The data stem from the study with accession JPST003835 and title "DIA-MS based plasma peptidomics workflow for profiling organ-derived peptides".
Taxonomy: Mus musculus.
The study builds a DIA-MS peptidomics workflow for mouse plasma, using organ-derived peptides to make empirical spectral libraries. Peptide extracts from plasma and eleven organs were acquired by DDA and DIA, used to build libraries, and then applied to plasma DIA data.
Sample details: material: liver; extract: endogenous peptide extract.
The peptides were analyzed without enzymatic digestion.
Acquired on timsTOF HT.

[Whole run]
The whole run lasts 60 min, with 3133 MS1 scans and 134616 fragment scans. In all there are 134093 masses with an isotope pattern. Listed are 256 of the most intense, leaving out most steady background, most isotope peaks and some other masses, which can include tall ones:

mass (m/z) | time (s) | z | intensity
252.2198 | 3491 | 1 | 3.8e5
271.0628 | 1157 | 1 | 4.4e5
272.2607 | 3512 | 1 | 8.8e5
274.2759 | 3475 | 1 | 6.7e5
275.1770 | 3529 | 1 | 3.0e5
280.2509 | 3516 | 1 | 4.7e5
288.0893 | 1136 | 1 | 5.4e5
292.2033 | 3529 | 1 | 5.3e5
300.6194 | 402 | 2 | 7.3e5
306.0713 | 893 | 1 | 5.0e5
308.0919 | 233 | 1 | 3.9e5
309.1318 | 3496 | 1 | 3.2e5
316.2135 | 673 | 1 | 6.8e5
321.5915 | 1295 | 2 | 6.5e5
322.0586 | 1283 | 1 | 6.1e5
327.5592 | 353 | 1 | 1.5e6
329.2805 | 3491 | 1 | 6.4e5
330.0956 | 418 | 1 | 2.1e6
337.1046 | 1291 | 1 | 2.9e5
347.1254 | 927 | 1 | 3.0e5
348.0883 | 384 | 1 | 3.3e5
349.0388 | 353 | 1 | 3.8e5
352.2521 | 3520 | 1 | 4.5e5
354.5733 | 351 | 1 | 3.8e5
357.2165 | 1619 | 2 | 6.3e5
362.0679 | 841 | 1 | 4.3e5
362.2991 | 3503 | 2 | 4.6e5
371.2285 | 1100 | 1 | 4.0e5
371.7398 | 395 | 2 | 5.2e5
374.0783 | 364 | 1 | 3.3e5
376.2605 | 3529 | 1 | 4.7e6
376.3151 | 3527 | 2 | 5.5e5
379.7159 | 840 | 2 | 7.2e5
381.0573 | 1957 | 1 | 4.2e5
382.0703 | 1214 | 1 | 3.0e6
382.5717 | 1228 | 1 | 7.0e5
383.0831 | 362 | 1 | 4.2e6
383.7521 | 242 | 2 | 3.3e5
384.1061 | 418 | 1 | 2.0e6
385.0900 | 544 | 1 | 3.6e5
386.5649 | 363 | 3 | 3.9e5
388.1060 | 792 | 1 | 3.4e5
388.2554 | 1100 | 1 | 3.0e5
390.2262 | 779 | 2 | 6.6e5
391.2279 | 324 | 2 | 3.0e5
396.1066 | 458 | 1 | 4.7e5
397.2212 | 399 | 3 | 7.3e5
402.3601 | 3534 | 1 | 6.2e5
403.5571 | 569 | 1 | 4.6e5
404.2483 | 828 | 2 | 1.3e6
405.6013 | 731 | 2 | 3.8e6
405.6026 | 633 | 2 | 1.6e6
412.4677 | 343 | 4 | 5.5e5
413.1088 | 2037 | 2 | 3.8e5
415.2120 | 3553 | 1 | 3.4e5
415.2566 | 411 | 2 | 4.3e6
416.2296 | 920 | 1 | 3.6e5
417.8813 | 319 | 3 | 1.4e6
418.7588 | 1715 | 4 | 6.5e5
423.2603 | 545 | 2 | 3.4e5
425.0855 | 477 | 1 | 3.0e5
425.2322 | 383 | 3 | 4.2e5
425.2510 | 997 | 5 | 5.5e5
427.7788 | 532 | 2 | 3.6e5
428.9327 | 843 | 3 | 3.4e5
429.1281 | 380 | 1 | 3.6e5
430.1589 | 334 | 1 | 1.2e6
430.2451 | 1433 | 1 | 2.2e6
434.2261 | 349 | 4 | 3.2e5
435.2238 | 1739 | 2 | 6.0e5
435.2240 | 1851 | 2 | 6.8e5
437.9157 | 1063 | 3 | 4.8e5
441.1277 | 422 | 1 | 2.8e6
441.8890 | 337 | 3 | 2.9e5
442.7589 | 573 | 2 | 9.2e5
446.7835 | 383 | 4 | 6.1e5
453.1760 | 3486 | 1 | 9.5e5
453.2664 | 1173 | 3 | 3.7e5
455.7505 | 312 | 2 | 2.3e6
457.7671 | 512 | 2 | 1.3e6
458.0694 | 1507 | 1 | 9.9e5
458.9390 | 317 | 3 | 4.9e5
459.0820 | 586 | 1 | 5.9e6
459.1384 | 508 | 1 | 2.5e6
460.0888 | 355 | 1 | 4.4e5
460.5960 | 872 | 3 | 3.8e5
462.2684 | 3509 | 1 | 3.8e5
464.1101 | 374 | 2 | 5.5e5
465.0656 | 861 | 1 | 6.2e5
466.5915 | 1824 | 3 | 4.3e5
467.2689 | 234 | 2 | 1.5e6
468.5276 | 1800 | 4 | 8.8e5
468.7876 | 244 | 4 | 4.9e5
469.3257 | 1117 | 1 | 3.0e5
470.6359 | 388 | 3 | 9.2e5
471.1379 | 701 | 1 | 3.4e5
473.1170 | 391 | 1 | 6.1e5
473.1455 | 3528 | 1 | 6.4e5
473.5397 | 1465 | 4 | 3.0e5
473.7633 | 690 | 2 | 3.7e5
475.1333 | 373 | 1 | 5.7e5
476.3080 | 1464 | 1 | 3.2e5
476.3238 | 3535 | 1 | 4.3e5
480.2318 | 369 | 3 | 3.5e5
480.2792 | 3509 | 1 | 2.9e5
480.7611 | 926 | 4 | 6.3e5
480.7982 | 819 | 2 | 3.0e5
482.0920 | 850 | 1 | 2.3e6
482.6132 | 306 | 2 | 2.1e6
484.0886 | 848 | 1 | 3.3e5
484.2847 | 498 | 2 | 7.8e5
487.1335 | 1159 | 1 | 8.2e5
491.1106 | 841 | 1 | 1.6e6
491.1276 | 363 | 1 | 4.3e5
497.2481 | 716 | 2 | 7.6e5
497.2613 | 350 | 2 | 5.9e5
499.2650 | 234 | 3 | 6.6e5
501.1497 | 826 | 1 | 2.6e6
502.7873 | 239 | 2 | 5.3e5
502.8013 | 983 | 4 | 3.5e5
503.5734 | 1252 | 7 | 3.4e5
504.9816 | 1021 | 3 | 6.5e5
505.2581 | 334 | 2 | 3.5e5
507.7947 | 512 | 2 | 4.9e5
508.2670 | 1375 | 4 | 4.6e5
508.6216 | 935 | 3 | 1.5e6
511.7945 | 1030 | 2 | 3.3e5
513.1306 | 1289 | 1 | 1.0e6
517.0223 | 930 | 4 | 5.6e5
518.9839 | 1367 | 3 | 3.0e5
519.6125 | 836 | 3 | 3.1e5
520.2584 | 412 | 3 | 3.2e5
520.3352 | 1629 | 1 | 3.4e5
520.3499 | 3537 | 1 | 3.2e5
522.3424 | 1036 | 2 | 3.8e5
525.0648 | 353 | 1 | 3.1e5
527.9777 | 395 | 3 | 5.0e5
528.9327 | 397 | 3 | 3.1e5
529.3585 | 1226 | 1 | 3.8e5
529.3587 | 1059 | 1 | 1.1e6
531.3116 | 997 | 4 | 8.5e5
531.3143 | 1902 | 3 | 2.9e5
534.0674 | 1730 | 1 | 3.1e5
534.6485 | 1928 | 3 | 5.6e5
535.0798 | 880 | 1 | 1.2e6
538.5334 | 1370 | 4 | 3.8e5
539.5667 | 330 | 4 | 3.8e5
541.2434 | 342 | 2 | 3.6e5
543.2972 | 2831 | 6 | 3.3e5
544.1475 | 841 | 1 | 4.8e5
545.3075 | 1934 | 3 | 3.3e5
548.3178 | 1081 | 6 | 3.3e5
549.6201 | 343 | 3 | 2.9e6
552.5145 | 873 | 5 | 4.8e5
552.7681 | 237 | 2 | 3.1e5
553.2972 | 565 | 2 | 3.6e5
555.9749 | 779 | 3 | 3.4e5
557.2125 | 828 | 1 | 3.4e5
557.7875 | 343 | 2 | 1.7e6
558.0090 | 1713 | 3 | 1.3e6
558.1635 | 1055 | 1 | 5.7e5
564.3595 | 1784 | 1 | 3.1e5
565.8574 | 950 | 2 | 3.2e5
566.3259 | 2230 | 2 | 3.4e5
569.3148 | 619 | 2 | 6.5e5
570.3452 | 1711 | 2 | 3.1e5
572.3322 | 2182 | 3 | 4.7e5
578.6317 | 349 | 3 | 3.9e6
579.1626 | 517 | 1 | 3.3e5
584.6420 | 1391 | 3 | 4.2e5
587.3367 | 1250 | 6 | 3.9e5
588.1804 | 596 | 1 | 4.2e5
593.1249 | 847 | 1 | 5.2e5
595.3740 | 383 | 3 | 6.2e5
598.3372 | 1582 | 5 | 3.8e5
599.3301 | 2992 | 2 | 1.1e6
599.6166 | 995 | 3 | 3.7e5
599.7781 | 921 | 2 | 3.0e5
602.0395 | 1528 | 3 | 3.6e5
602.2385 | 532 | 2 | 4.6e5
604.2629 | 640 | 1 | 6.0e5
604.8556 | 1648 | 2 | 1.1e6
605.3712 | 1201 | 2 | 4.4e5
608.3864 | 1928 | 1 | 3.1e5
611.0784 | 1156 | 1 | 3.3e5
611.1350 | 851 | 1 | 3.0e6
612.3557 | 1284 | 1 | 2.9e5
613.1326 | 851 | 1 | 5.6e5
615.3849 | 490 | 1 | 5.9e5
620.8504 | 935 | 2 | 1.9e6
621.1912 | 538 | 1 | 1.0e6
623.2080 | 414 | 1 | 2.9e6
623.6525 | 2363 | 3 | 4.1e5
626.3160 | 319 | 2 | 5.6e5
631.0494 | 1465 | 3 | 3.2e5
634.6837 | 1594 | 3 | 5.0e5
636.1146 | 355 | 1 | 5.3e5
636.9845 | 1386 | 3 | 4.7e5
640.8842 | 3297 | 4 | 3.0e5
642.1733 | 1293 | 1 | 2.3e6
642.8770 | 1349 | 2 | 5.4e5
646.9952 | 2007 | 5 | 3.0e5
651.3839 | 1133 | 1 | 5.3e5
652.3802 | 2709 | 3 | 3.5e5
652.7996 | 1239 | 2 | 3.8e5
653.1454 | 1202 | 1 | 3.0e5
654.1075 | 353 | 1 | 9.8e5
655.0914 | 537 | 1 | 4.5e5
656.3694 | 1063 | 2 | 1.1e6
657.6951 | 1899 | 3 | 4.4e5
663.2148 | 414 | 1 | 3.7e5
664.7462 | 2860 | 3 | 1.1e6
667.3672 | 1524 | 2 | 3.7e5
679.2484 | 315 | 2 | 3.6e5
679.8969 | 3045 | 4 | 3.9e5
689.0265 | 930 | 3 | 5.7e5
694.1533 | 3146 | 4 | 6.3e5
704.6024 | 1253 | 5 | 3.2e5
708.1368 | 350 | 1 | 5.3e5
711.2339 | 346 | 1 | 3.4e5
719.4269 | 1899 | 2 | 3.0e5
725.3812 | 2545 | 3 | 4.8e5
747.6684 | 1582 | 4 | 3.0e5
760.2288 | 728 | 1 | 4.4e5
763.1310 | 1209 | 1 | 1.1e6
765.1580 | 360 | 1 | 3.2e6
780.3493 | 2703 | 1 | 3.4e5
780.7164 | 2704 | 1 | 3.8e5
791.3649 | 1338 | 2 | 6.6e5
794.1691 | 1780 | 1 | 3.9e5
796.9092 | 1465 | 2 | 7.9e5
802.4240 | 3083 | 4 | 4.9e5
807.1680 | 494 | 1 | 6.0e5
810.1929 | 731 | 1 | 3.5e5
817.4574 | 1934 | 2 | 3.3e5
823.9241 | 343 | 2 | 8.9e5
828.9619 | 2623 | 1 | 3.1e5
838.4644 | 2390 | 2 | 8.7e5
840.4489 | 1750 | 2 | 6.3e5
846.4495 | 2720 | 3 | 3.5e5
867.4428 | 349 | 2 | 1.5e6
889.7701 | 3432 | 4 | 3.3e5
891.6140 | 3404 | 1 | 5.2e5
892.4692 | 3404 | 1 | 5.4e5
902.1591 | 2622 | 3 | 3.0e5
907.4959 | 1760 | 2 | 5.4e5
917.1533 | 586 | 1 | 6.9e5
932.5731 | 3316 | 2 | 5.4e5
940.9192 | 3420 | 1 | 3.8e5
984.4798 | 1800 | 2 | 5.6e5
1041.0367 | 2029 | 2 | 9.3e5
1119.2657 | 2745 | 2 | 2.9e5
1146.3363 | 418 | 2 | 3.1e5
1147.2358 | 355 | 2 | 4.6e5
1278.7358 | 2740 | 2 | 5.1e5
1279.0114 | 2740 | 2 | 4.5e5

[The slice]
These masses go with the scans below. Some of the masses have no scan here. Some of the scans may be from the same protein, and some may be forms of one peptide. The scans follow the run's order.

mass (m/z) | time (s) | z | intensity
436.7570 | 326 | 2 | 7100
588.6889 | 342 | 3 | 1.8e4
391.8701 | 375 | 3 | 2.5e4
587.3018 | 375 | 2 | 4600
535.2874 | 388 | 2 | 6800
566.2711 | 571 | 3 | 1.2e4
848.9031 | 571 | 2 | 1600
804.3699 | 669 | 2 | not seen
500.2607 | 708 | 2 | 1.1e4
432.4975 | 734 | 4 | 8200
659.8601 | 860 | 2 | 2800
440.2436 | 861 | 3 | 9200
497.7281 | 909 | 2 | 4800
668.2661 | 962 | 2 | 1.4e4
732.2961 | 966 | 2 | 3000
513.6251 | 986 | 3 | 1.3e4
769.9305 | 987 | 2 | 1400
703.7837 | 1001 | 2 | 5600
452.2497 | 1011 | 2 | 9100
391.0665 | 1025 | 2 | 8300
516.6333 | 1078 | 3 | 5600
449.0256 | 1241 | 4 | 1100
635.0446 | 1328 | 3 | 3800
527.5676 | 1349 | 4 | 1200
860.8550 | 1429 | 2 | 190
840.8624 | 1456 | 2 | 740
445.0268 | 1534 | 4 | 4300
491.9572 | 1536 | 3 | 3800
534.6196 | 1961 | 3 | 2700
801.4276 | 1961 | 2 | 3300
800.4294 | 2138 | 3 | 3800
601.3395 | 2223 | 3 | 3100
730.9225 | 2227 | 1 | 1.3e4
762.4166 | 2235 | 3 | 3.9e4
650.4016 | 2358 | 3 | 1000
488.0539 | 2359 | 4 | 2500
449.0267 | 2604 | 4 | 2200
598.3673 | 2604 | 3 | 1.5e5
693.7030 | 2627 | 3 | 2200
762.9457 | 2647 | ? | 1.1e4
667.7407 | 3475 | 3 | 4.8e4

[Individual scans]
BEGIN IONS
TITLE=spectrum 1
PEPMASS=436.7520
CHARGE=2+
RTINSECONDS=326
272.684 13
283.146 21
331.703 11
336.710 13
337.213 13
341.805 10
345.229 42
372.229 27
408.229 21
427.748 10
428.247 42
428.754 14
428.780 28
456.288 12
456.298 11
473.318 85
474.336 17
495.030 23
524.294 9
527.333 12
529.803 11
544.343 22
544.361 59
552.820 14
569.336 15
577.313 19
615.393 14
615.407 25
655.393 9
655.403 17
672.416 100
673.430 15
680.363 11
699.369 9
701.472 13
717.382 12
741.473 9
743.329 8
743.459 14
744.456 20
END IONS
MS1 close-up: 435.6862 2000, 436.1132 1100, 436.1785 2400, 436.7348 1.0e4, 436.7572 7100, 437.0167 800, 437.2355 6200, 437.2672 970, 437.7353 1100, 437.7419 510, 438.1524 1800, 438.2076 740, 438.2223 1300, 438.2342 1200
Call: EAGAAKGLR (confidence 99%)
From: Dihydrolipoyllysine-residue succinyltransferase component of 2-oxoglutarate dehydrogenase complex, mitochondrial (Dlst, Q9D2G2)
Peak labels:
272.68 y5^2+
336.71 y7^2+
345.23 y3
372.23 y8^2+
427.75 prec-H2O^2+
456.29 y4-NH3
473.32 y4
527.33 y5-NH3
544.36 y5
615.39 y6
655.39 y7-NH3
672.42 y7
680.36 b8-H2O
743.46 y8

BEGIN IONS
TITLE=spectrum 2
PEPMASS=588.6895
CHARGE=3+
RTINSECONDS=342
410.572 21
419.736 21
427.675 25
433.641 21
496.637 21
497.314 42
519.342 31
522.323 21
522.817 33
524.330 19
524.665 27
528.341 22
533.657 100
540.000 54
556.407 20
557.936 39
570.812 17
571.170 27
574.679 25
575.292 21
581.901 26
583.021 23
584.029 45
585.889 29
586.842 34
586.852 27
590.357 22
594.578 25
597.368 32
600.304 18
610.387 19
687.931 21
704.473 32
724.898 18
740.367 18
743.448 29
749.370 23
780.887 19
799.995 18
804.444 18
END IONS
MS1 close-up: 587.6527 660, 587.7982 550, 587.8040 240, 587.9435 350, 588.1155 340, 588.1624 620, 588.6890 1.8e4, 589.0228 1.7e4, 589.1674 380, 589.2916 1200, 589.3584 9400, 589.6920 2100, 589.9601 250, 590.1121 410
Call: SSRTLEKNKKKGKIF (confidence 90%)
From: Septin-7 (Septin7, O55131)
Peak labels:
583.02 prec-NH3^3+
586.84 b10^2+
610.39 y10^2+
743.45 b13^2+
800.00 b14^2+

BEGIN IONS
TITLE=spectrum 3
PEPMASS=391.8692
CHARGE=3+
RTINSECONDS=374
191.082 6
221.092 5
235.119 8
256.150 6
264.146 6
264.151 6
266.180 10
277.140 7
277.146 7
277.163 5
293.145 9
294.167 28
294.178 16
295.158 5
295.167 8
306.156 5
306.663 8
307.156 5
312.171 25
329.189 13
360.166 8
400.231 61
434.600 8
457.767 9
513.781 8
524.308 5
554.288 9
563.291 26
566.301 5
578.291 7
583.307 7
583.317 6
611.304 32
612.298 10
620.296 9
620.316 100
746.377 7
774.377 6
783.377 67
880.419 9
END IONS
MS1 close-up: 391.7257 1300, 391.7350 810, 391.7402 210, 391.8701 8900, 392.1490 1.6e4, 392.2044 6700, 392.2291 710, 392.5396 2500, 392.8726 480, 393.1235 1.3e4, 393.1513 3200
Call: RHPYGYAGPR (confidence 99%)
From: SH3 domain-binding protein 2 (Sh3bp2, Q06649)
Peak labels:
221.09 int(YG)
235.12 int(HP)
277.14 b2-NH3
294.17 b2
306.16 b5^2+
312.17 y3-NH3
329.19 y3
400.23 y4
554.29 b4
563.29 y5
583.31 a5
611.30 b5
620.32 y6
746.38 a6
774.38 b6
783.38 y7
880.42 y8

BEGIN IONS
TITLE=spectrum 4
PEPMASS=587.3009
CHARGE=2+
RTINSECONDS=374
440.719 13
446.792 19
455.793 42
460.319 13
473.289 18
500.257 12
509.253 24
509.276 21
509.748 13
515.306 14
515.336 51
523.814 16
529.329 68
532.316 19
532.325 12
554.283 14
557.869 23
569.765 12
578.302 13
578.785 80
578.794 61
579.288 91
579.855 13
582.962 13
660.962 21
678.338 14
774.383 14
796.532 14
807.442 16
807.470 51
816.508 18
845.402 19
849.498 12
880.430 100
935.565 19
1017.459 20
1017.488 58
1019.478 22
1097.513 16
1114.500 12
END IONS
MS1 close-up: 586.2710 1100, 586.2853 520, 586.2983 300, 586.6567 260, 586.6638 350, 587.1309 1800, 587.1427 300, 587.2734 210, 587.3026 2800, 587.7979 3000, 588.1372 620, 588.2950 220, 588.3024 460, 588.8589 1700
Call: RHPYGYAGPR (confidence 99%)
From: SH3 domain-binding protein 2 (Sh3bp2, Q06649)
Peak labels:
440.72 y8^2+
509.25 y9^2+
554.28 b4
578.79 prec-NH3^2+
579.29 prec-NH3^2+ iso1
845.40 b7
880.43 y8
1017.49 y9

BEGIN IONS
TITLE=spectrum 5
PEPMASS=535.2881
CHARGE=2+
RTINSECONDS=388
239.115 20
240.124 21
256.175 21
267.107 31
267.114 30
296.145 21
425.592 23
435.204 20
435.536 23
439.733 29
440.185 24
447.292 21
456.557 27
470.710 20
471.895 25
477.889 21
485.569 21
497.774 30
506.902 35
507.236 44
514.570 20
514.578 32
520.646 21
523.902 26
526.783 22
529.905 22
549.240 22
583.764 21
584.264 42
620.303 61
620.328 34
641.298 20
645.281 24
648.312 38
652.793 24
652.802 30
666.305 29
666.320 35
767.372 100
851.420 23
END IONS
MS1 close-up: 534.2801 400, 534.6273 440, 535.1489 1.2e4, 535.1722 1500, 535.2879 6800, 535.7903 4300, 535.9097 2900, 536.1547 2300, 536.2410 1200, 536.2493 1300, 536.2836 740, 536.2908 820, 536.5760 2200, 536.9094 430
Call: HEAAGTVTKVG (confidence 90%)
From: Sorbitol dehydrogenase (Sord, Q64442)
Peak labels:
239.12 a2
267.11 b2
497.77 b10^2+
526.78 prec-NH3^2+
549.24 b6-H2O
648.31 b7-H2O
666.32 b7
767.37 b8

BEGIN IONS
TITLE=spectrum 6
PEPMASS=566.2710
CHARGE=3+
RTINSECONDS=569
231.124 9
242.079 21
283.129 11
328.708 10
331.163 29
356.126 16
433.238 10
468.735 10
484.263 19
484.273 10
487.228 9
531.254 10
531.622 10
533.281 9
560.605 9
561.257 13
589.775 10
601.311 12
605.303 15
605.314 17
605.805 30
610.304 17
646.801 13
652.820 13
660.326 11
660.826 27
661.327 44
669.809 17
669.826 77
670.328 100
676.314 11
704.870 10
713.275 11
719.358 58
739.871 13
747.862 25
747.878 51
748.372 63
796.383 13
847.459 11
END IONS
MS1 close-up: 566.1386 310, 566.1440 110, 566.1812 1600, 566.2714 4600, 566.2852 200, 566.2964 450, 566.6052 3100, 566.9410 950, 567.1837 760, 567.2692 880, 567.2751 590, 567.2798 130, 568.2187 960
Call: DSGVEQDPHAKHLYT (confidence 90%)
From: Thioredoxin domain-containing protein 5 (Txndc5, Q91W90)
Peak labels:
242.08 b3-H2O
283.13 y2
533.28 y4
605.30 y10^2+
660.83 y11-H2O^2+
661.33 y11-H2O^2+ iso1
669.83 y11^2+
670.33 y11^2+ iso1
713.28 b7-H2O
719.36 y12^2+
747.88 y13^2+

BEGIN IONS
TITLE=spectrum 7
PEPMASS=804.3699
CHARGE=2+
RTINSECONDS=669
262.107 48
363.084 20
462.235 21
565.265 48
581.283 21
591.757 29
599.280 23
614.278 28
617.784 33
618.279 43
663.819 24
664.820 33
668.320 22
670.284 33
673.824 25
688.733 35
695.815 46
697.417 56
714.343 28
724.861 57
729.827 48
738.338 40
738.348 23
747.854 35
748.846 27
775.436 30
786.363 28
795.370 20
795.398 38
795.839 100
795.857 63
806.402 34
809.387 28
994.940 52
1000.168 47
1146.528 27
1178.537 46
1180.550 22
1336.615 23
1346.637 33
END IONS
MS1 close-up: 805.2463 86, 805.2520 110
Call: [+42.0106]-ASASASKYNSHSLEN (confidence 65%)
From: Myotubularin (Mtm1, Q9Z2C5), if the peptide is right
Peak labels:
262.11 y2
599.28 y5
664.82 b13-H2O^2+
673.82 b13^2+
695.82 y13-NH3^2+
729.83 b14-NH3^2+
738.34 b14^2+
747.85 y14^2+
795.37 prec-H2O^2+
795.86 prec-NH3^2+
1146.53 b11
1178.54 y10
1336.62 y12
1346.64 b13

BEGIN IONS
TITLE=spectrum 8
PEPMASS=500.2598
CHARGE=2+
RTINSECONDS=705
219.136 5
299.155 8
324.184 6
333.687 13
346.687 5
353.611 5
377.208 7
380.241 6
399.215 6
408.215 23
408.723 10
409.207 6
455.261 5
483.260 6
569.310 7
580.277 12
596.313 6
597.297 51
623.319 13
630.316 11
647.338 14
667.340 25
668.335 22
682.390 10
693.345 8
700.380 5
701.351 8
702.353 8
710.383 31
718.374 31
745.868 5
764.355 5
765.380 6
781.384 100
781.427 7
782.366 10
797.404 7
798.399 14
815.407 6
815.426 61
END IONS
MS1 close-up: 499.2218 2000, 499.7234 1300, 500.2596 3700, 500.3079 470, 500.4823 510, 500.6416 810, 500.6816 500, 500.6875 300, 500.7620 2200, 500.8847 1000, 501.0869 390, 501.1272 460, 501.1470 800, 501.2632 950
Call: [+42.0106]-AAPAKGENLS (confidence 99%)
From: Sorbitol dehydrogenase (Sord, Q64442)
Peak labels:
219.14 y2
399.22 y8-H2O^2+
408.22 y8^2+
483.26 int(PAKGE)
597.30 int(PAKGEN)
630.32 y6-NH3
647.34 y6
667.34 b7
701.35 y7-NH3
718.37 y7
764.36 b8-NH3
781.38 b8
797.40 y8-H2O
798.40 y8-NH3
815.43 y8

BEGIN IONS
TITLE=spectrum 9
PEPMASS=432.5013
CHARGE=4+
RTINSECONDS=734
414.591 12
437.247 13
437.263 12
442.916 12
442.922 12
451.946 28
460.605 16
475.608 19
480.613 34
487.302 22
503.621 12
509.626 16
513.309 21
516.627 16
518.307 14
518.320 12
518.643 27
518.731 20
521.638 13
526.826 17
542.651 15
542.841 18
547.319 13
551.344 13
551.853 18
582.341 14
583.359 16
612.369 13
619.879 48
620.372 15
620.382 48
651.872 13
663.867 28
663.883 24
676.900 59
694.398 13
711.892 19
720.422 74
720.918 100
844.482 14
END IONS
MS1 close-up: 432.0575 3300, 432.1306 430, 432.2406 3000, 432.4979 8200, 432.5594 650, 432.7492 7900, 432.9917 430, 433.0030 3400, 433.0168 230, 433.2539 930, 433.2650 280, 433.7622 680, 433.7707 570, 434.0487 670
Call: SSLSNHKYVPRRAVL (confidence 95%)
From: Citramalyl-CoA lyase, mitochondrial (Clybl, Q8R4N0)
Peak labels:
480.61 y12^3+
487.30 y8^2+
518.31 y13^3+
542.84 y9-NH3^2+
547.32 y14^3+
551.34 y9^2+
619.88 y10^2+
620.38 y10^2+ iso1
676.90 y11^2+
720.42 y12^2+
720.92 y12^2+ iso1

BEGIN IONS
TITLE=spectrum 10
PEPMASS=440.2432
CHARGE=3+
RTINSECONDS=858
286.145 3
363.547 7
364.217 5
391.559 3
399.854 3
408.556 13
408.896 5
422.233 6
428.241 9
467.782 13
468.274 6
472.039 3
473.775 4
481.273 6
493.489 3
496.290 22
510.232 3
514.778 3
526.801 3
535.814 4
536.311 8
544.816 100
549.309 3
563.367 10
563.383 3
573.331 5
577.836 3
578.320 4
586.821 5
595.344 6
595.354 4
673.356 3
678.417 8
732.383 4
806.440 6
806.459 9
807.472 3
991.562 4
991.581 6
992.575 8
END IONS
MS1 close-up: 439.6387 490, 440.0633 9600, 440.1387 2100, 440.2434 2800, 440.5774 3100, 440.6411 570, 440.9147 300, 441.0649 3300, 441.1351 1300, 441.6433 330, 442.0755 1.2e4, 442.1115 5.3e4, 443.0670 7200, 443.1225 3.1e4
Call: [+42.0106]-STPGKENFRLK (confidence 99%)
From: Importin subunit alpha-5 (Kpna1, Q60960)
Peak labels:
363.55 y9^3+
467.78 y7^2+
496.29 y8^2+
535.81 y9-H2O^2+
536.31 y9-NH3^2+
544.82 y9^2+
563.37 y4
586.82 y10-NH3^2+
595.34 y10^2+
806.46 y6
991.56 y8

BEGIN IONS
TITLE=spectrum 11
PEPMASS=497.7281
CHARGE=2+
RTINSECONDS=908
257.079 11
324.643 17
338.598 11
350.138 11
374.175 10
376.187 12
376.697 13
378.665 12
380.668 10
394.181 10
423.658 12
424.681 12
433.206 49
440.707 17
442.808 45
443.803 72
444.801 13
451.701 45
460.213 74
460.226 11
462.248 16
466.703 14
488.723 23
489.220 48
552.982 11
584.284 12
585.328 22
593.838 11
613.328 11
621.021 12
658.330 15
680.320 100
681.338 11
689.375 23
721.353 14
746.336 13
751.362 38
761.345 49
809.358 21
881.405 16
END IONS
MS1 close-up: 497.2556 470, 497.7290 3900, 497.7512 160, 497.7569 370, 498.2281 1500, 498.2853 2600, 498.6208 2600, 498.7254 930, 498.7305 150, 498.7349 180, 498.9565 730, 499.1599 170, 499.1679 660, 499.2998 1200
Call: not identified

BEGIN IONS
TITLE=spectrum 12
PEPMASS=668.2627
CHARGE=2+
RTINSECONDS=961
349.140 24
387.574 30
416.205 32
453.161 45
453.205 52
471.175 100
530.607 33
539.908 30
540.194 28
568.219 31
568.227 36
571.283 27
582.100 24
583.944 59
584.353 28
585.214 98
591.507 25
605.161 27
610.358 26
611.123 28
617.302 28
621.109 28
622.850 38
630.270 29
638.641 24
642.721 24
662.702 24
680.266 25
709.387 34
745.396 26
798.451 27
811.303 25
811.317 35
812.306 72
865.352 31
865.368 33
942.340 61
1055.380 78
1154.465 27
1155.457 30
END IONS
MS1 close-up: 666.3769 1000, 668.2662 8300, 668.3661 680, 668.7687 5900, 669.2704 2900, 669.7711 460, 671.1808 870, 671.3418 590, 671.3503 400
Call: EDPEPEDENVY (confidence 99%)
From: NADH dehydrogenase [ubiquinone] 1 beta subcomplex subunit 11, mitochondrial (Ndufb11, O09111)
Peak labels:
453.16 b4-H2O
471.18 b4
568.23 b5
812.31 b7
865.35 y7
1055.38 b9
1154.47 b10

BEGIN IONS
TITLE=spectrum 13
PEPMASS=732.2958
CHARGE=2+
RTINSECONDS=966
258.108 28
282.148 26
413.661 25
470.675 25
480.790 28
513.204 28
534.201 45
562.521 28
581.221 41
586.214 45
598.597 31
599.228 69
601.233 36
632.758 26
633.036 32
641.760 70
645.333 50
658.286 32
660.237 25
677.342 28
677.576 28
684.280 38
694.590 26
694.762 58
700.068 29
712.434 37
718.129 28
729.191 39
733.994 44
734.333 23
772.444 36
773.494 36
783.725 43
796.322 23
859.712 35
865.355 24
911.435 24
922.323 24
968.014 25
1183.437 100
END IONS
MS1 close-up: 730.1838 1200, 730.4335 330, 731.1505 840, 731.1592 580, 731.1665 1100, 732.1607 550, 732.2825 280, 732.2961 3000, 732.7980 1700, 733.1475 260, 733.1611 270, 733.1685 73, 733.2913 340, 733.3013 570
Compared with scan 12, this peptide measures about 128.07 Da heavier. Recurring here: that scan's y7. Moved by the same mass: that scan's b4 to 599.23 (b5 here), b9 to 1183.44 (b10 here).
Call: QEDPEPEDENVY (confidence 90%)
From: NADH dehydrogenase [ubiquinone] 1 beta subcomplex subunit 11, mitochondrial (Ndufb11, O09111)
Peak labels:
258.11 b2
581.22 b5-H2O
599.23 b5
865.36 y7
1183.44 b10

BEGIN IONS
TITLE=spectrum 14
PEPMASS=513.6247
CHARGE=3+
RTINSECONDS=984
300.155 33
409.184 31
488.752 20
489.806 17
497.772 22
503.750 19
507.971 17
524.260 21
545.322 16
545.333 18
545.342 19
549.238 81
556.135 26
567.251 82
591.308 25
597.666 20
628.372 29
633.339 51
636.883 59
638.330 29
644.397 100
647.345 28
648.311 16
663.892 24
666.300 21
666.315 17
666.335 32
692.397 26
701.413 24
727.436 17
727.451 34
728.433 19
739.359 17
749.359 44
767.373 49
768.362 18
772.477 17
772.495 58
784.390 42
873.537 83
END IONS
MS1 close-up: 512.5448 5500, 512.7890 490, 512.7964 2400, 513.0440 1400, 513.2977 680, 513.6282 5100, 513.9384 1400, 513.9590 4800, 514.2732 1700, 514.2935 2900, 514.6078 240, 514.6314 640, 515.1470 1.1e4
Against scan 5, the neutral mass is about 469.29 Da heavier. Recurring here: scan 5's b7, b8 and b10^2+.
Call: HEAAGTVTKVGELVK (confidence 99%)
From: Sorbitol dehydrogenase (Sord, Q64442)
Peak labels:
300.16 int(GEL)
409.18 b4
497.77 b10^2+
545.33 y5
549.24 b6-H2O
567.25 b6
628.37 y13-NH3^2+
636.88 y13^2+
638.33 b13-H2O^2+
644.40 y6
647.35 b13^2+
648.31 b7-H2O
666.32 b7
692.40 y14-H2O^2+
701.41 y14^2+
749.36 b8-H2O
767.37 b8
772.50 y7
873.54 y8

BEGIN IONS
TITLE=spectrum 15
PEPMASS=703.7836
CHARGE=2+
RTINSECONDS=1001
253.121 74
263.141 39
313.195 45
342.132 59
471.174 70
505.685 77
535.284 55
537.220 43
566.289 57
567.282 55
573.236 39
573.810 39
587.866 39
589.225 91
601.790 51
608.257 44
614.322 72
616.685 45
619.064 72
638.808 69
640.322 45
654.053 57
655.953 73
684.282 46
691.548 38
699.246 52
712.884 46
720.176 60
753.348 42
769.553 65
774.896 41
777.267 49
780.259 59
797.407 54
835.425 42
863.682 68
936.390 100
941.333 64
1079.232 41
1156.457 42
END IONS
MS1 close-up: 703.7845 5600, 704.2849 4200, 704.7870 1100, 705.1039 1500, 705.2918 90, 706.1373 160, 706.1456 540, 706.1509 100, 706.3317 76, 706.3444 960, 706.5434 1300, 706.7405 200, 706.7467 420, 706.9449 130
Call: EDPEPEDENVYA (confidence 90%)
From: NADH dehydrogenase [ubiquinone] 1 beta subcomplex subunit 11, mitochondrial (Ndufb11, O09111)
Peak labels:
253.12 y2
342.13 b3
471.17 b4
936.39 y8
941.33 b8

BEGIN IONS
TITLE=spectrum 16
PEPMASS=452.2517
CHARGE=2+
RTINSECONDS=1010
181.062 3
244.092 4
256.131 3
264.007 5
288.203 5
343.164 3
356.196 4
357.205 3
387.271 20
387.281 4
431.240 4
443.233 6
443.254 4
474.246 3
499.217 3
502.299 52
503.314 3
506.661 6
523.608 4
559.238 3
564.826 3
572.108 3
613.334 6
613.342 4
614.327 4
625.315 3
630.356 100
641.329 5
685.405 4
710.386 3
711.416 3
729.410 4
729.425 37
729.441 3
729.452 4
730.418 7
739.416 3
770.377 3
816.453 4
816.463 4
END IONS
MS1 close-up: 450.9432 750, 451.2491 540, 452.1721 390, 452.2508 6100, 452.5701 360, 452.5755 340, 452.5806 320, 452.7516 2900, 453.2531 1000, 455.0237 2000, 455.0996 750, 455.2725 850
Call: SSVQDVLR (confidence 99%)
From: Aminomethyltransferase, mitochondrial (Amt, Q8CFA2)
Peak labels:
244.09 int(QD)
256.13 b3-H2O
288.20 y2
387.27 y3
499.22 b5-H2O
502.30 y4
613.33 y5-NH3
630.36 y5
711.42 y6-H2O
729.43 y6
816.45 y7

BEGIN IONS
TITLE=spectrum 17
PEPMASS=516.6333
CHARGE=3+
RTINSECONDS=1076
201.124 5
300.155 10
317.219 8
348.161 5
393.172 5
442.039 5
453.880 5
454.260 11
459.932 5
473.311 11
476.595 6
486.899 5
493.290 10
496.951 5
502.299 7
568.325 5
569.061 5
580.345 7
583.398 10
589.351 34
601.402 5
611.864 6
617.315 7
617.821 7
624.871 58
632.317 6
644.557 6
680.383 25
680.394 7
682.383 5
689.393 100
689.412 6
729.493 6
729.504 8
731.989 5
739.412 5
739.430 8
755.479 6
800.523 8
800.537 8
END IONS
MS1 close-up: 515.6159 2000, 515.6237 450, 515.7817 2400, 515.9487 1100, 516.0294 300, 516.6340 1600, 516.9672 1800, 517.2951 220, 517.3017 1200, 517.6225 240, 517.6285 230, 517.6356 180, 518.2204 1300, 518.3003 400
Call: AVEAFETAKKGVGLK (confidence 99%)
From: Sorbitol dehydrogenase (Sord, Q64442)
Peak labels:
300.16 b3
317.22 y3
459.93 y13^3+
473.31 y5
580.35 y11-H2O^2+
589.35 y11^2+
601.40 y6
624.87 y12^2+
680.38 y13-H2O^2+
689.39 y13^2+
729.49 y7
800.54 y8

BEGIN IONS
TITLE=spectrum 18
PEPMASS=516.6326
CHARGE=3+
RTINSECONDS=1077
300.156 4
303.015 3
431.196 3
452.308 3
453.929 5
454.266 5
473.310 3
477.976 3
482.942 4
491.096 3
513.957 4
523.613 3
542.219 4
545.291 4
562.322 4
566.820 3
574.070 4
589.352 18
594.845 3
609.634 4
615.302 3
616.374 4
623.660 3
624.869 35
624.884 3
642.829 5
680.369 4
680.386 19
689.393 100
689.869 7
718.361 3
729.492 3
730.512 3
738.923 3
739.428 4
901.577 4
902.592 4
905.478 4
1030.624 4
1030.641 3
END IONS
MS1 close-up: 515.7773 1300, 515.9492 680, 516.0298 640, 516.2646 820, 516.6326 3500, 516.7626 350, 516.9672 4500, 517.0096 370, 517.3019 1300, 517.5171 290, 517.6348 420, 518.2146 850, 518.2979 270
The same precursor as scan 17 and at about the same time. The peaks in common include that scan's b3, y5, y7, y11^2+, y12^2+ and y13^2+.
Call: AVEAFETAKKGVGLK (confidence 99%)
From: Sorbitol dehydrogenase (Sord, Q64442)
Peak labels:
300.16 b3
473.31 y5
589.35 y11^2+
624.87 y12^2+
680.39 y13-H2O^2+
689.39 y13^2+
729.49 y7
738.92 y14^2+
739.43 y14^2+ iso1
901.58 y9
1030.62 y10

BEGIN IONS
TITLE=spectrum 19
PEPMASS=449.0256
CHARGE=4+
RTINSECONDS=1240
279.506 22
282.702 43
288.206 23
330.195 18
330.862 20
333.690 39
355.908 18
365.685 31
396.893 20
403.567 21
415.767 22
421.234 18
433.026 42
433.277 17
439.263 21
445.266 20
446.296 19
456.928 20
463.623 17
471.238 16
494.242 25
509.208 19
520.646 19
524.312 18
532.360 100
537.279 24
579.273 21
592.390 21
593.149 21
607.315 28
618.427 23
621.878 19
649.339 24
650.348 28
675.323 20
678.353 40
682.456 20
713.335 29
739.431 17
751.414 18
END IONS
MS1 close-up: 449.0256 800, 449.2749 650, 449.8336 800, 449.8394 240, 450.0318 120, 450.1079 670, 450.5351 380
Call: [+42.0106]-M[+15.9949]LRRDPRKPLAILR (confidence 45%)
From: Carbonic anhydrase 5A, mitochondrial (Ca5a, P23589), if the peptide is right
Peak labels:
288.21 y2
365.69 b5^2+
403.57 b9^3+
433.03 prec-CH4SO^4+
433.28 prec-CH4SO^4+ iso1
532.36 y9^2+
682.46 y6
713.34 b5-NH3

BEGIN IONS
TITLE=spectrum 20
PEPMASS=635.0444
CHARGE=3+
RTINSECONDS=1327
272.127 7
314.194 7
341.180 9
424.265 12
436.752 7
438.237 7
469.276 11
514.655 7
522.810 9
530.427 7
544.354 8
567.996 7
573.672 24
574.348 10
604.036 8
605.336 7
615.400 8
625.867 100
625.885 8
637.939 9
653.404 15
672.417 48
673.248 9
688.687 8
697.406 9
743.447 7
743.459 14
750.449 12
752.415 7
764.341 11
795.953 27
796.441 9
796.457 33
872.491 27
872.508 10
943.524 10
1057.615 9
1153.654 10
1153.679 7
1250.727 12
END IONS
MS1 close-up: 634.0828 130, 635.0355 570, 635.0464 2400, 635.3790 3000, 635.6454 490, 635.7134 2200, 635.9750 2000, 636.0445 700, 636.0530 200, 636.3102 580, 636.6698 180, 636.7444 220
Relative to scan 1, this peptide measures about 1030.62 Da heavier. Shared peaks include scan 1's y5, y6, y7 and y8.
Call: AIKPTAAPPLAEAGAAKGLR (confidence 90%)
From: Dihydrolipoyllysine-residue succinyltransferase component of 2-oxoglutarate dehydrogenase complex, mitochondrial (Dlst, Q9D2G2)
Peak labels:
272.13 int(AEA)
341.18 int(PTAA)
436.75 y9^2+
438.24 int(PTAAP)
544.35 y5
573.67 y18^3+
615.40 y6
625.87 y13^2+
653.40 b7
672.42 y7
743.45 y8
750.45 b8
795.95 y17^2+
796.46 y17^2+ iso1
872.49 y9
943.52 y10
1153.68 y12
1250.73 y13

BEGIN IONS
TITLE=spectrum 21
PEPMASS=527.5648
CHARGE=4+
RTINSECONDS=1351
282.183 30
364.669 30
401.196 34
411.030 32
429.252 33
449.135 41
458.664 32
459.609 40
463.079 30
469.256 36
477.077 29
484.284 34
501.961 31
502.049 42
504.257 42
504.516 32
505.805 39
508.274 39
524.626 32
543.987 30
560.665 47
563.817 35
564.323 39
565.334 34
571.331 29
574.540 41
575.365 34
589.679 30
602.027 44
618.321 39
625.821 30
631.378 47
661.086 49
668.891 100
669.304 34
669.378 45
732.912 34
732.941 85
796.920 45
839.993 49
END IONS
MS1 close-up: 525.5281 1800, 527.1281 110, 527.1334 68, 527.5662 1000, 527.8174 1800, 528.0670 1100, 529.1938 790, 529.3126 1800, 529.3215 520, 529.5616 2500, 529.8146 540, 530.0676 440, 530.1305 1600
Call: SKTLNVKPLVTHRFPLEK (confidence 60%)
From: Sorbitol dehydrogenase (Sord, Q64442), if the peptide is right
Peak labels:
469.26 y4-NH3
505.81 y17^4+
563.82 y9^2+
564.32 y9^2+ iso1
631.38 y16^3+
668.89 y11^2+
732.94 y12^2+

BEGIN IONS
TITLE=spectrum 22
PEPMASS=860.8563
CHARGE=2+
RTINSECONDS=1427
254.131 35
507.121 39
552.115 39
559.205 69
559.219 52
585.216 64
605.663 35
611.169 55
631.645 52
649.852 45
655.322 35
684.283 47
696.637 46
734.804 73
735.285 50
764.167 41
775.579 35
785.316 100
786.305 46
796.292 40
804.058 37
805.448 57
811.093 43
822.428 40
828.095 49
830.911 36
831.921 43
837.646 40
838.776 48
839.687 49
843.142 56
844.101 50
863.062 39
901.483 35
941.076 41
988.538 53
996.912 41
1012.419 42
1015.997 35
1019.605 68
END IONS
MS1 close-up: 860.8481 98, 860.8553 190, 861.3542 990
Call: WQEDPEPEDENVYA (confidence 60%)
From: NADH dehydrogenase [ubiquinone] 1 beta subcomplex subunit 11, mitochondrial (Ndufb11, O09111), if the peptide is right
Peak labels:
559.22 b4
785.32 b6

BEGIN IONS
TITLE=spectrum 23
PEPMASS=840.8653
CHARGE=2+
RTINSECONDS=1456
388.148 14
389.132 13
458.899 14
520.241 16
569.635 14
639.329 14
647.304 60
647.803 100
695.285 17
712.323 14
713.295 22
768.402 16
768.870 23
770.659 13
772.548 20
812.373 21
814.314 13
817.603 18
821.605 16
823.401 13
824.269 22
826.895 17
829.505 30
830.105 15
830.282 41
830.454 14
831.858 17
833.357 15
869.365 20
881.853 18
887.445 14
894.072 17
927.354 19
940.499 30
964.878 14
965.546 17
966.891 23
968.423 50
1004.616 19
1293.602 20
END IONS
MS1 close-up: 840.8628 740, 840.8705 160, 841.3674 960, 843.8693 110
Call: EEEPEVVDSFDTER (confidence 90%)
From: Large ribosomal subunit protein mL55 (Mrpl55, Q9CZ83)
Peak labels:
520.24 y4
647.30 y11^2+
695.29 b6-H2O
713.30 b6
812.37 b7
831.86 prec-H2O^2+
869.37 y7
968.42 y8
1293.60 y11

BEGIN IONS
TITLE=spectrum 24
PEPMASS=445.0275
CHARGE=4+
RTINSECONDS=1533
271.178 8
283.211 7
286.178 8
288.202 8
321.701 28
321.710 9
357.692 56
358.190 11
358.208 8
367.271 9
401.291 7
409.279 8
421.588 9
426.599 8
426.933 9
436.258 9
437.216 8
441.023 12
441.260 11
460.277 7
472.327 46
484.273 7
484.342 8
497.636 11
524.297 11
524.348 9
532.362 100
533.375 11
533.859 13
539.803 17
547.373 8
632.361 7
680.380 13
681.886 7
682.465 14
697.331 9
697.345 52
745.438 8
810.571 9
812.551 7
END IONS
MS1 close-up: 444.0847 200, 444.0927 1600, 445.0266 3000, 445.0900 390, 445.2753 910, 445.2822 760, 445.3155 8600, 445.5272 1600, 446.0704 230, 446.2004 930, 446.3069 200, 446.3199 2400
Call: [+42.0106]-MLRRDPRKPLAILR (confidence 90%)
From: Carbonic anhydrase 5A, mitochondrial (Ca5a, P23589)
Peak labels:
271.18 y2-NH3
288.20 y2
357.69 b5^2+
401.29 y3
472.33 y4
484.27 b7^2+
532.36 y9^2+
539.80 b8-NH3^2+
680.38 b11-NH3^2+
682.47 y6
697.35 b5-NH3
745.44 b12^2+
810.57 y7

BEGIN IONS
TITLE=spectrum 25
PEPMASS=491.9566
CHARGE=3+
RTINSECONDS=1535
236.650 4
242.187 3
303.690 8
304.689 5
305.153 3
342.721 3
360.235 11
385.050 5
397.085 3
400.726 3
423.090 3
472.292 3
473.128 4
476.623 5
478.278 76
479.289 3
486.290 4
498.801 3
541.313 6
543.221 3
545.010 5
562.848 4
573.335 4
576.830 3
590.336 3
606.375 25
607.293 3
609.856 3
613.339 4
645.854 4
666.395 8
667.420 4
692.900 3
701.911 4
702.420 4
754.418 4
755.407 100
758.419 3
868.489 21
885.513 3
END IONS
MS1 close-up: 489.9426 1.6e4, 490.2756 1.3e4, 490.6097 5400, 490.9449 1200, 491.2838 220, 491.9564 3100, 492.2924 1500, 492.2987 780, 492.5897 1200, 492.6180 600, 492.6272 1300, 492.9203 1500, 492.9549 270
Call: AAIREVDIKGVFR (confidence 99%)
From: Sorbitol dehydrogenase (Sord, Q64442)
Peak labels:
242.19 int(IK)
303.69 y5^2+
360.24 y6^2+
478.28 y4
498.80 b9^2+
541.31 b5
576.83 b11^2+
606.38 y5
609.86 y10^2+
666.40 y11^2+
692.90 y12-H2O^2+
701.91 y12^2+
702.42 y6-NH3
755.41 b7
868.49 b8

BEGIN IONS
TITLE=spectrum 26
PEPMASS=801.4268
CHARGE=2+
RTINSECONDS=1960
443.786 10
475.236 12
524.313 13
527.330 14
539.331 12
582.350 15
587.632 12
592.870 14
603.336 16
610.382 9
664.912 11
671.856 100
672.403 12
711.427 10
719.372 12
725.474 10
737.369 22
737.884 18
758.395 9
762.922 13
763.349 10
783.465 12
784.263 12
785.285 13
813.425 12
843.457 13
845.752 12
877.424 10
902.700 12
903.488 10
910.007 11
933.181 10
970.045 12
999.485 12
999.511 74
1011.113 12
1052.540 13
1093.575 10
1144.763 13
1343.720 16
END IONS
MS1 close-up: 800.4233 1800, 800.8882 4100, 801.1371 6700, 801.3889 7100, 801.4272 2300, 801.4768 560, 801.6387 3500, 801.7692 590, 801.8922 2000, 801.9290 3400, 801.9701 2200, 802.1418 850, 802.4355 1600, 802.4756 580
Call: KMPFVPTNYYTLK (confidence 90%)
From: Aminomethyltransferase, mitochondrial (Amt, Q8CFA2)
Peak labels:
475.24 int(MPFV)
524.31 y4
603.34 b5
671.86 y11^2+
719.37 b12-H2O^2+
737.37 y12^2+
999.51 y8

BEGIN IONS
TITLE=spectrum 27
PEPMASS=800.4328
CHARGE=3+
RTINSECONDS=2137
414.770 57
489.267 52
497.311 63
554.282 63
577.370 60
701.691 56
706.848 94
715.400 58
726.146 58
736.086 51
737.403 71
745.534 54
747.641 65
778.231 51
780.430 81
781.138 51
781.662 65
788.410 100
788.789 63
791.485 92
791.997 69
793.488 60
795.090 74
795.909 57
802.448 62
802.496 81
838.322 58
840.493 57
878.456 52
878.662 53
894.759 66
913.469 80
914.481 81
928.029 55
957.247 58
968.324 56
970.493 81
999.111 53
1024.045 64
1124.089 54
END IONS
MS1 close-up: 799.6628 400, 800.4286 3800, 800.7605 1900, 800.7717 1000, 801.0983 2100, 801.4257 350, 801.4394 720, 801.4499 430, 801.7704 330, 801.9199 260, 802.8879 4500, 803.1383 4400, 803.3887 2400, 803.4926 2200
Call: [+42.0106]-AAPAKGENLSLVVHGPGDIRLEN (confidence 60%)
From: Sorbitol dehydrogenase (Sord, Q64442), if the peptide is right
Peak labels:
554.28 y10^2+
715.40 b14^2+
878.46 b18^2+
913.47 y8
970.49 y9
1024.05 y19^2+

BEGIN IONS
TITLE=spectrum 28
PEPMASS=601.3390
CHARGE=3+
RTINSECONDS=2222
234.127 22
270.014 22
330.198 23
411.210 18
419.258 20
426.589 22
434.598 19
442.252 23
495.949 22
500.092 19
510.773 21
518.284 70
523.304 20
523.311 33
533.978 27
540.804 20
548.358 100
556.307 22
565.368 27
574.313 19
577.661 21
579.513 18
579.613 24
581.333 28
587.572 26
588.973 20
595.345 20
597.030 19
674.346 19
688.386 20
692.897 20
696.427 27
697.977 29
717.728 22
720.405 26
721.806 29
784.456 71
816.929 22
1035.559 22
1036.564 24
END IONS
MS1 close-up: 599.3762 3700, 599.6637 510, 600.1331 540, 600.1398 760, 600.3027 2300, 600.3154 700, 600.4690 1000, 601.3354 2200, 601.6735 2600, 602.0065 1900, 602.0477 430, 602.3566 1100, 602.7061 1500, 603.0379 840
Call: AYKIKYPENFFLLR (confidence 90%)
From: Serine/threonine-protein phosphatase PP1-beta catalytic subunit (Ppp1cb, P62141) (or a close relative)
Peak labels:
518.28 y8^2+
523.30 y12^3+
548.36 y4
577.66 y13^3+
720.41 y11^2+
784.46 y12^2+
1035.56 y8
1036.56 y8 iso1

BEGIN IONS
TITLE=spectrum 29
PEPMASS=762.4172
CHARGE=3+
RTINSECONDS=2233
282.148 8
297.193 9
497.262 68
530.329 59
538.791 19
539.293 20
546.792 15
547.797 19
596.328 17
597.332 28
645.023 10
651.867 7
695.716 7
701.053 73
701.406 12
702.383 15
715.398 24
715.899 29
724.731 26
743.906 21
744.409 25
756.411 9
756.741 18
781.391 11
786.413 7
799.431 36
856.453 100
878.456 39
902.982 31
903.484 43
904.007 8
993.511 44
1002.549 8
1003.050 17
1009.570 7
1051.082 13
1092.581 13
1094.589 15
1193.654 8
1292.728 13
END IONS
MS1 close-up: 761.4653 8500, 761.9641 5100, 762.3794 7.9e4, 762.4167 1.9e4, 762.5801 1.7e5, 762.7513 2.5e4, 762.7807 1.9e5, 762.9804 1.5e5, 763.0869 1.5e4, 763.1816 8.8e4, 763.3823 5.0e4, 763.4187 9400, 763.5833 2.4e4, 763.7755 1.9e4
Call: [+42.0106]-AAPAKGENLSLVVHGPGDIRLE (confidence 99%)
From: Sorbitol dehydrogenase (Sord, Q64442)
Peak labels:
282.15 b3
297.19 int(PAK)
497.26 y9^2+
530.33 y4
538.79 b11-H2O^2+
539.29 int(PGDIR)
546.79 y10^2+
547.80 b11^2+
596.33 y11^2+
597.33 b12^2+
701.05 y20^3+
702.38 y6
715.40 b14^2+
715.90 b14^2+ iso1
724.73 y21^3+
743.91 b15^2+
744.41 y14-NH3^2+
756.41 prec-H2O^3+
756.74 prec-NH3^3+
781.39 b8
799.43 y7
856.45 y8
878.46 b18^2+
902.98 y17^2+
903.48 y17^2+ iso1
993.51 y9
1002.55 y19^2+
1003.05 y19^2+ iso1
1051.08 y20^2+
1092.58 y10
1094.59 b11
1193.65 b12
1292.73 b13

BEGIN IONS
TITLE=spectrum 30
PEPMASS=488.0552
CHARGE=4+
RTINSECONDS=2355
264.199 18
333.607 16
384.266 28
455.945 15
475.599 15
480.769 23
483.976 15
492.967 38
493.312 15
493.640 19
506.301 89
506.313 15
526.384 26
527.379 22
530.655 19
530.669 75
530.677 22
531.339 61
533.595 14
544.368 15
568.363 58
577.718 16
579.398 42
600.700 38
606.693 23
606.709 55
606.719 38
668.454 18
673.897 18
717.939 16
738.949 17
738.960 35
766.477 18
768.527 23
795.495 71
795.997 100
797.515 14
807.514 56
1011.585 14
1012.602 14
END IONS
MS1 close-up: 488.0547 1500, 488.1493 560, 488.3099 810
Call: RKIKAAVEDPRVLLLDL (confidence 99%)
From: Dihydrolipoyllysine-residue succinyltransferase component of 2-oxoglutarate dehydrogenase complex, mitochondrial (Dlst, Q9D2G2)
Peak labels:
384.27 b7^2+
492.97 b13^3+
506.30 b9^2+
526.38 b4
530.67 b14^3+
568.36 b15^3+
579.40 b5-H2O
606.71 b16^3+
668.45 b6
673.90 b12-NH3^2+
738.95 b13^2+
795.50 b14^2+
796.00 b14^2+ iso1
1011.59 b9

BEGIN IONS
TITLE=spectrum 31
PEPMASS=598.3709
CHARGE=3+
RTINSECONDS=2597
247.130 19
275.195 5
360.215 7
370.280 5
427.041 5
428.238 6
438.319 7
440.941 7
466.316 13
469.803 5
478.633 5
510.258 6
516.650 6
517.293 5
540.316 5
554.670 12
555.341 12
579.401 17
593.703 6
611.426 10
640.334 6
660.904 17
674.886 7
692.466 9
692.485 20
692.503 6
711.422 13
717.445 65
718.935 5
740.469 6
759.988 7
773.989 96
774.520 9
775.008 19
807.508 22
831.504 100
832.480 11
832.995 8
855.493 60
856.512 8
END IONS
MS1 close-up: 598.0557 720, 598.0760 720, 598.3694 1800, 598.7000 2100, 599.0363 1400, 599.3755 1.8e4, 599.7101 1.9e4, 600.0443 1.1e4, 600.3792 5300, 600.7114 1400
Relative to scan 30, the neutral mass is about 156.10 Da lighter. Shifted by that mass, divided by the ion's charge: that scan's b4 to 370.28 (b3 here), b9 to 855.49 (b8 here), b13^2+ to 660.90 (b12^2+ here), b14^2+ to 717.45 (b13^2+ here).
Call: KIKAAVEDPRVLLLDL (confidence 99%)
From: Dihydrolipoyllysine-residue succinyltransferase component of 2-oxoglutarate dehydrogenase complex, mitochondrial (Dlst, Q9D2G2)
Peak labels:
247.13 y2
360.22 y3
370.28 b3
466.32 int(PRVL)
469.80 y8^2+
579.40 int(PRVLL)
611.43 b6
660.90 b12^2+
692.49 int(PRVLLL)
717.45 b13^2+
740.47 b7
773.99 b14^2+
831.50 b15^2+
833.00 y15^2+
855.49 b8

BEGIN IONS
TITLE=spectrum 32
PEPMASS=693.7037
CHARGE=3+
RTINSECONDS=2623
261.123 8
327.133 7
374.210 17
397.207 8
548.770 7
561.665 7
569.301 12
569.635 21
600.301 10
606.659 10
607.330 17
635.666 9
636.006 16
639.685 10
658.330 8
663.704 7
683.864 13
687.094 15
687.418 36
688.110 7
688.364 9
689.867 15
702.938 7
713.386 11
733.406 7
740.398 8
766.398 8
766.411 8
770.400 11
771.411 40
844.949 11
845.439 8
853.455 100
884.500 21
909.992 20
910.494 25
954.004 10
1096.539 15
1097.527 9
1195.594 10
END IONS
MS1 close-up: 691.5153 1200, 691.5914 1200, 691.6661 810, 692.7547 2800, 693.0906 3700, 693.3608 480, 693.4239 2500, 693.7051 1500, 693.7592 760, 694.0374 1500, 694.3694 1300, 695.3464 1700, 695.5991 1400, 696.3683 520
Call: YPIPELGPNDVLLKMHSVG (confidence 98%)
From: Sorbitol dehydrogenase (Sord, Q64442)
Peak labels:
261.12 b2
374.21 b3
397.21 int(PELG)
569.30 y16^3+
569.64 y16^3+ iso1
600.30 b5
658.33 y6
683.86 y13^2+
713.39 b6
740.40 y14^2+
770.40 b7
771.41 y7
844.95 y16-NH3^2+
853.46 y16^2+
884.50 y8
909.99 y17^2+
910.49 y17^2+ iso1
1096.54 b10
1195.59 b11

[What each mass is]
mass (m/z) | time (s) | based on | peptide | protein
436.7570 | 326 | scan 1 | EAGAAKGLR | Dlst
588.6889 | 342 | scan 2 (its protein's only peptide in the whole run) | SSRTLEKNKKKGKIF | Septin7 (rests on one peptide)
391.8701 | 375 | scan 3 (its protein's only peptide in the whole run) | RHPYGYAGPR | Sh3bp2 (rests on one peptide)
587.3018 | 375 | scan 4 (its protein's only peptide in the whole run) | RHPYGYAGPR | Sh3bp2 (rests on one peptide)
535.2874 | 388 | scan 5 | HEAAGTVTKVG | Sord
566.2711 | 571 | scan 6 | DSGVEQDPHAKHLYT | Txndc5
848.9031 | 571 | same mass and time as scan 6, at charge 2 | DSGVEQDPHAKHLYT | Txndc5
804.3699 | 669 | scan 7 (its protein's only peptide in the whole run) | [+42.0106]-ASASASKYNSHSLEN (uncertain) | Mtm1, if the peptide is right (rests on one peptide)
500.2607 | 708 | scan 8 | [+42.0106]-AAPAKGENLS | Sord
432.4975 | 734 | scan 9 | SSLSNHKYVPRRAVL | Clybl
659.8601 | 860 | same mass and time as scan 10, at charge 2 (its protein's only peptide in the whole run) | [+42.0106]-STPGKENFRLK | Kpna1 (rests on one peptide)
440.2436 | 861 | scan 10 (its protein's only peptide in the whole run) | [+42.0106]-STPGKENFRLK | Kpna1 (rests on one peptide)
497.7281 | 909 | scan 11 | unknown | -
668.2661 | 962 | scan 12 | EDPEPEDENVY | Ndufb11
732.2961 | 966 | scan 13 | QEDPEPEDENVY | Ndufb11
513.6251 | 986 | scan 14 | HEAAGTVTKVGELVK | Sord
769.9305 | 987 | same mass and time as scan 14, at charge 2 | HEAAGTVTKVGELVK | Sord
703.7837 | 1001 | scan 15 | EDPEPEDENVYA | Ndufb11
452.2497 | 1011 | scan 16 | SSVQDVLR | Amt
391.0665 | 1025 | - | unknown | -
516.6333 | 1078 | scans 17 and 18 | AVEAFETAKKGVGLK | Sord
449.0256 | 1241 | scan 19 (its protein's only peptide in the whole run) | [+42.0106]-M[+15.9949]LRRDPRKPLAILR (only a guess) | Ca5a, if the peptide is right (rests on one peptide)
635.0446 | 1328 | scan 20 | AIKPTAAPPLAEAGAAKGLR | Dlst
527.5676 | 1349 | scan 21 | SKTLNVKPLVTHRFPLEK (uncertain) | Sord, if the peptide is right
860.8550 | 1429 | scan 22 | WQEDPEPEDENVYA (uncertain) | Ndufb11, if the peptide is right
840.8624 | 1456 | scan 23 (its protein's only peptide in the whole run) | EEEPEVVDSFDTER | Mrpl55 (rests on one peptide)
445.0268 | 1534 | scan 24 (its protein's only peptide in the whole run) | [+42.0106]-MLRRDPRKPLAILR | Ca5a (rests on one peptide)
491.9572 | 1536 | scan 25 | AAIREVDIKGVFR | Sord
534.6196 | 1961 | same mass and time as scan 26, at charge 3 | KMPFVPTNYYTLK | Amt
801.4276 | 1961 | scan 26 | KMPFVPTNYYTLK | Amt
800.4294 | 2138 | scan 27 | [+42.0106]-AAPAKGENLSLVVHGPGDIRLEN (uncertain) | Sord, if the peptide is right
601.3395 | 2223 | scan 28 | AYKIKYPENFFLLR | Ppp1cb (or a close relative)
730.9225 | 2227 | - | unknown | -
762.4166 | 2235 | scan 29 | [+42.0106]-AAPAKGENLSLVVHGPGDIRLE | Sord
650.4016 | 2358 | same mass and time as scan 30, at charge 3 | RKIKAAVEDPRVLLLDL | Dlst
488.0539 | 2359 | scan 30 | RKIKAAVEDPRVLLLDL | Dlst
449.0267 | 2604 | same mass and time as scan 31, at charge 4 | KIKAAVEDPRVLLLDL | Dlst
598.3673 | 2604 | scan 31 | KIKAAVEDPRVLLLDL | Dlst
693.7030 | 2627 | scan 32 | YPIPELGPNDVLLKMHSVG | Sord
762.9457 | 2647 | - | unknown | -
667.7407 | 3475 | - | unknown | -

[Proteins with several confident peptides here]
- Scans 1, 20, 30 and 31: 4 peptides of Dihydrolipoyllysine-residue succinyltransferase component of 2-oxoglutarate dehydrogenase complex, mitochondrial (Dlst, Q9D2G2). These scans cover residues 202-221 and 438-454 of its 454 residues.
- Scans 5, 8, 14, 17, 18, 25, 29 and 32: 7 peptides of Sorbitol dehydrogenase (Sord, Q64442). These scans cover residues 2-23, 25-43, 70-84, 287-299 and 331-345 of its 357 residues. Scans 21 and 27 may belong here too.
- Scans 12, 13 and 15: 3 peptides of NADH dehydrogenase [ubiquinone] 1 beta subcomplex subunit 11, mitochondrial (Ndufb11, O09111). These scans cover residues 54-66 of its 151 residues. Scan 22 may belong here too.
- Scans 16 and 26: 2 peptides of Aminomethyltransferase, mitochondrial (Amt, Q8CFA2). These scans cover residues 27-34 and 391-403 of its 403 residues.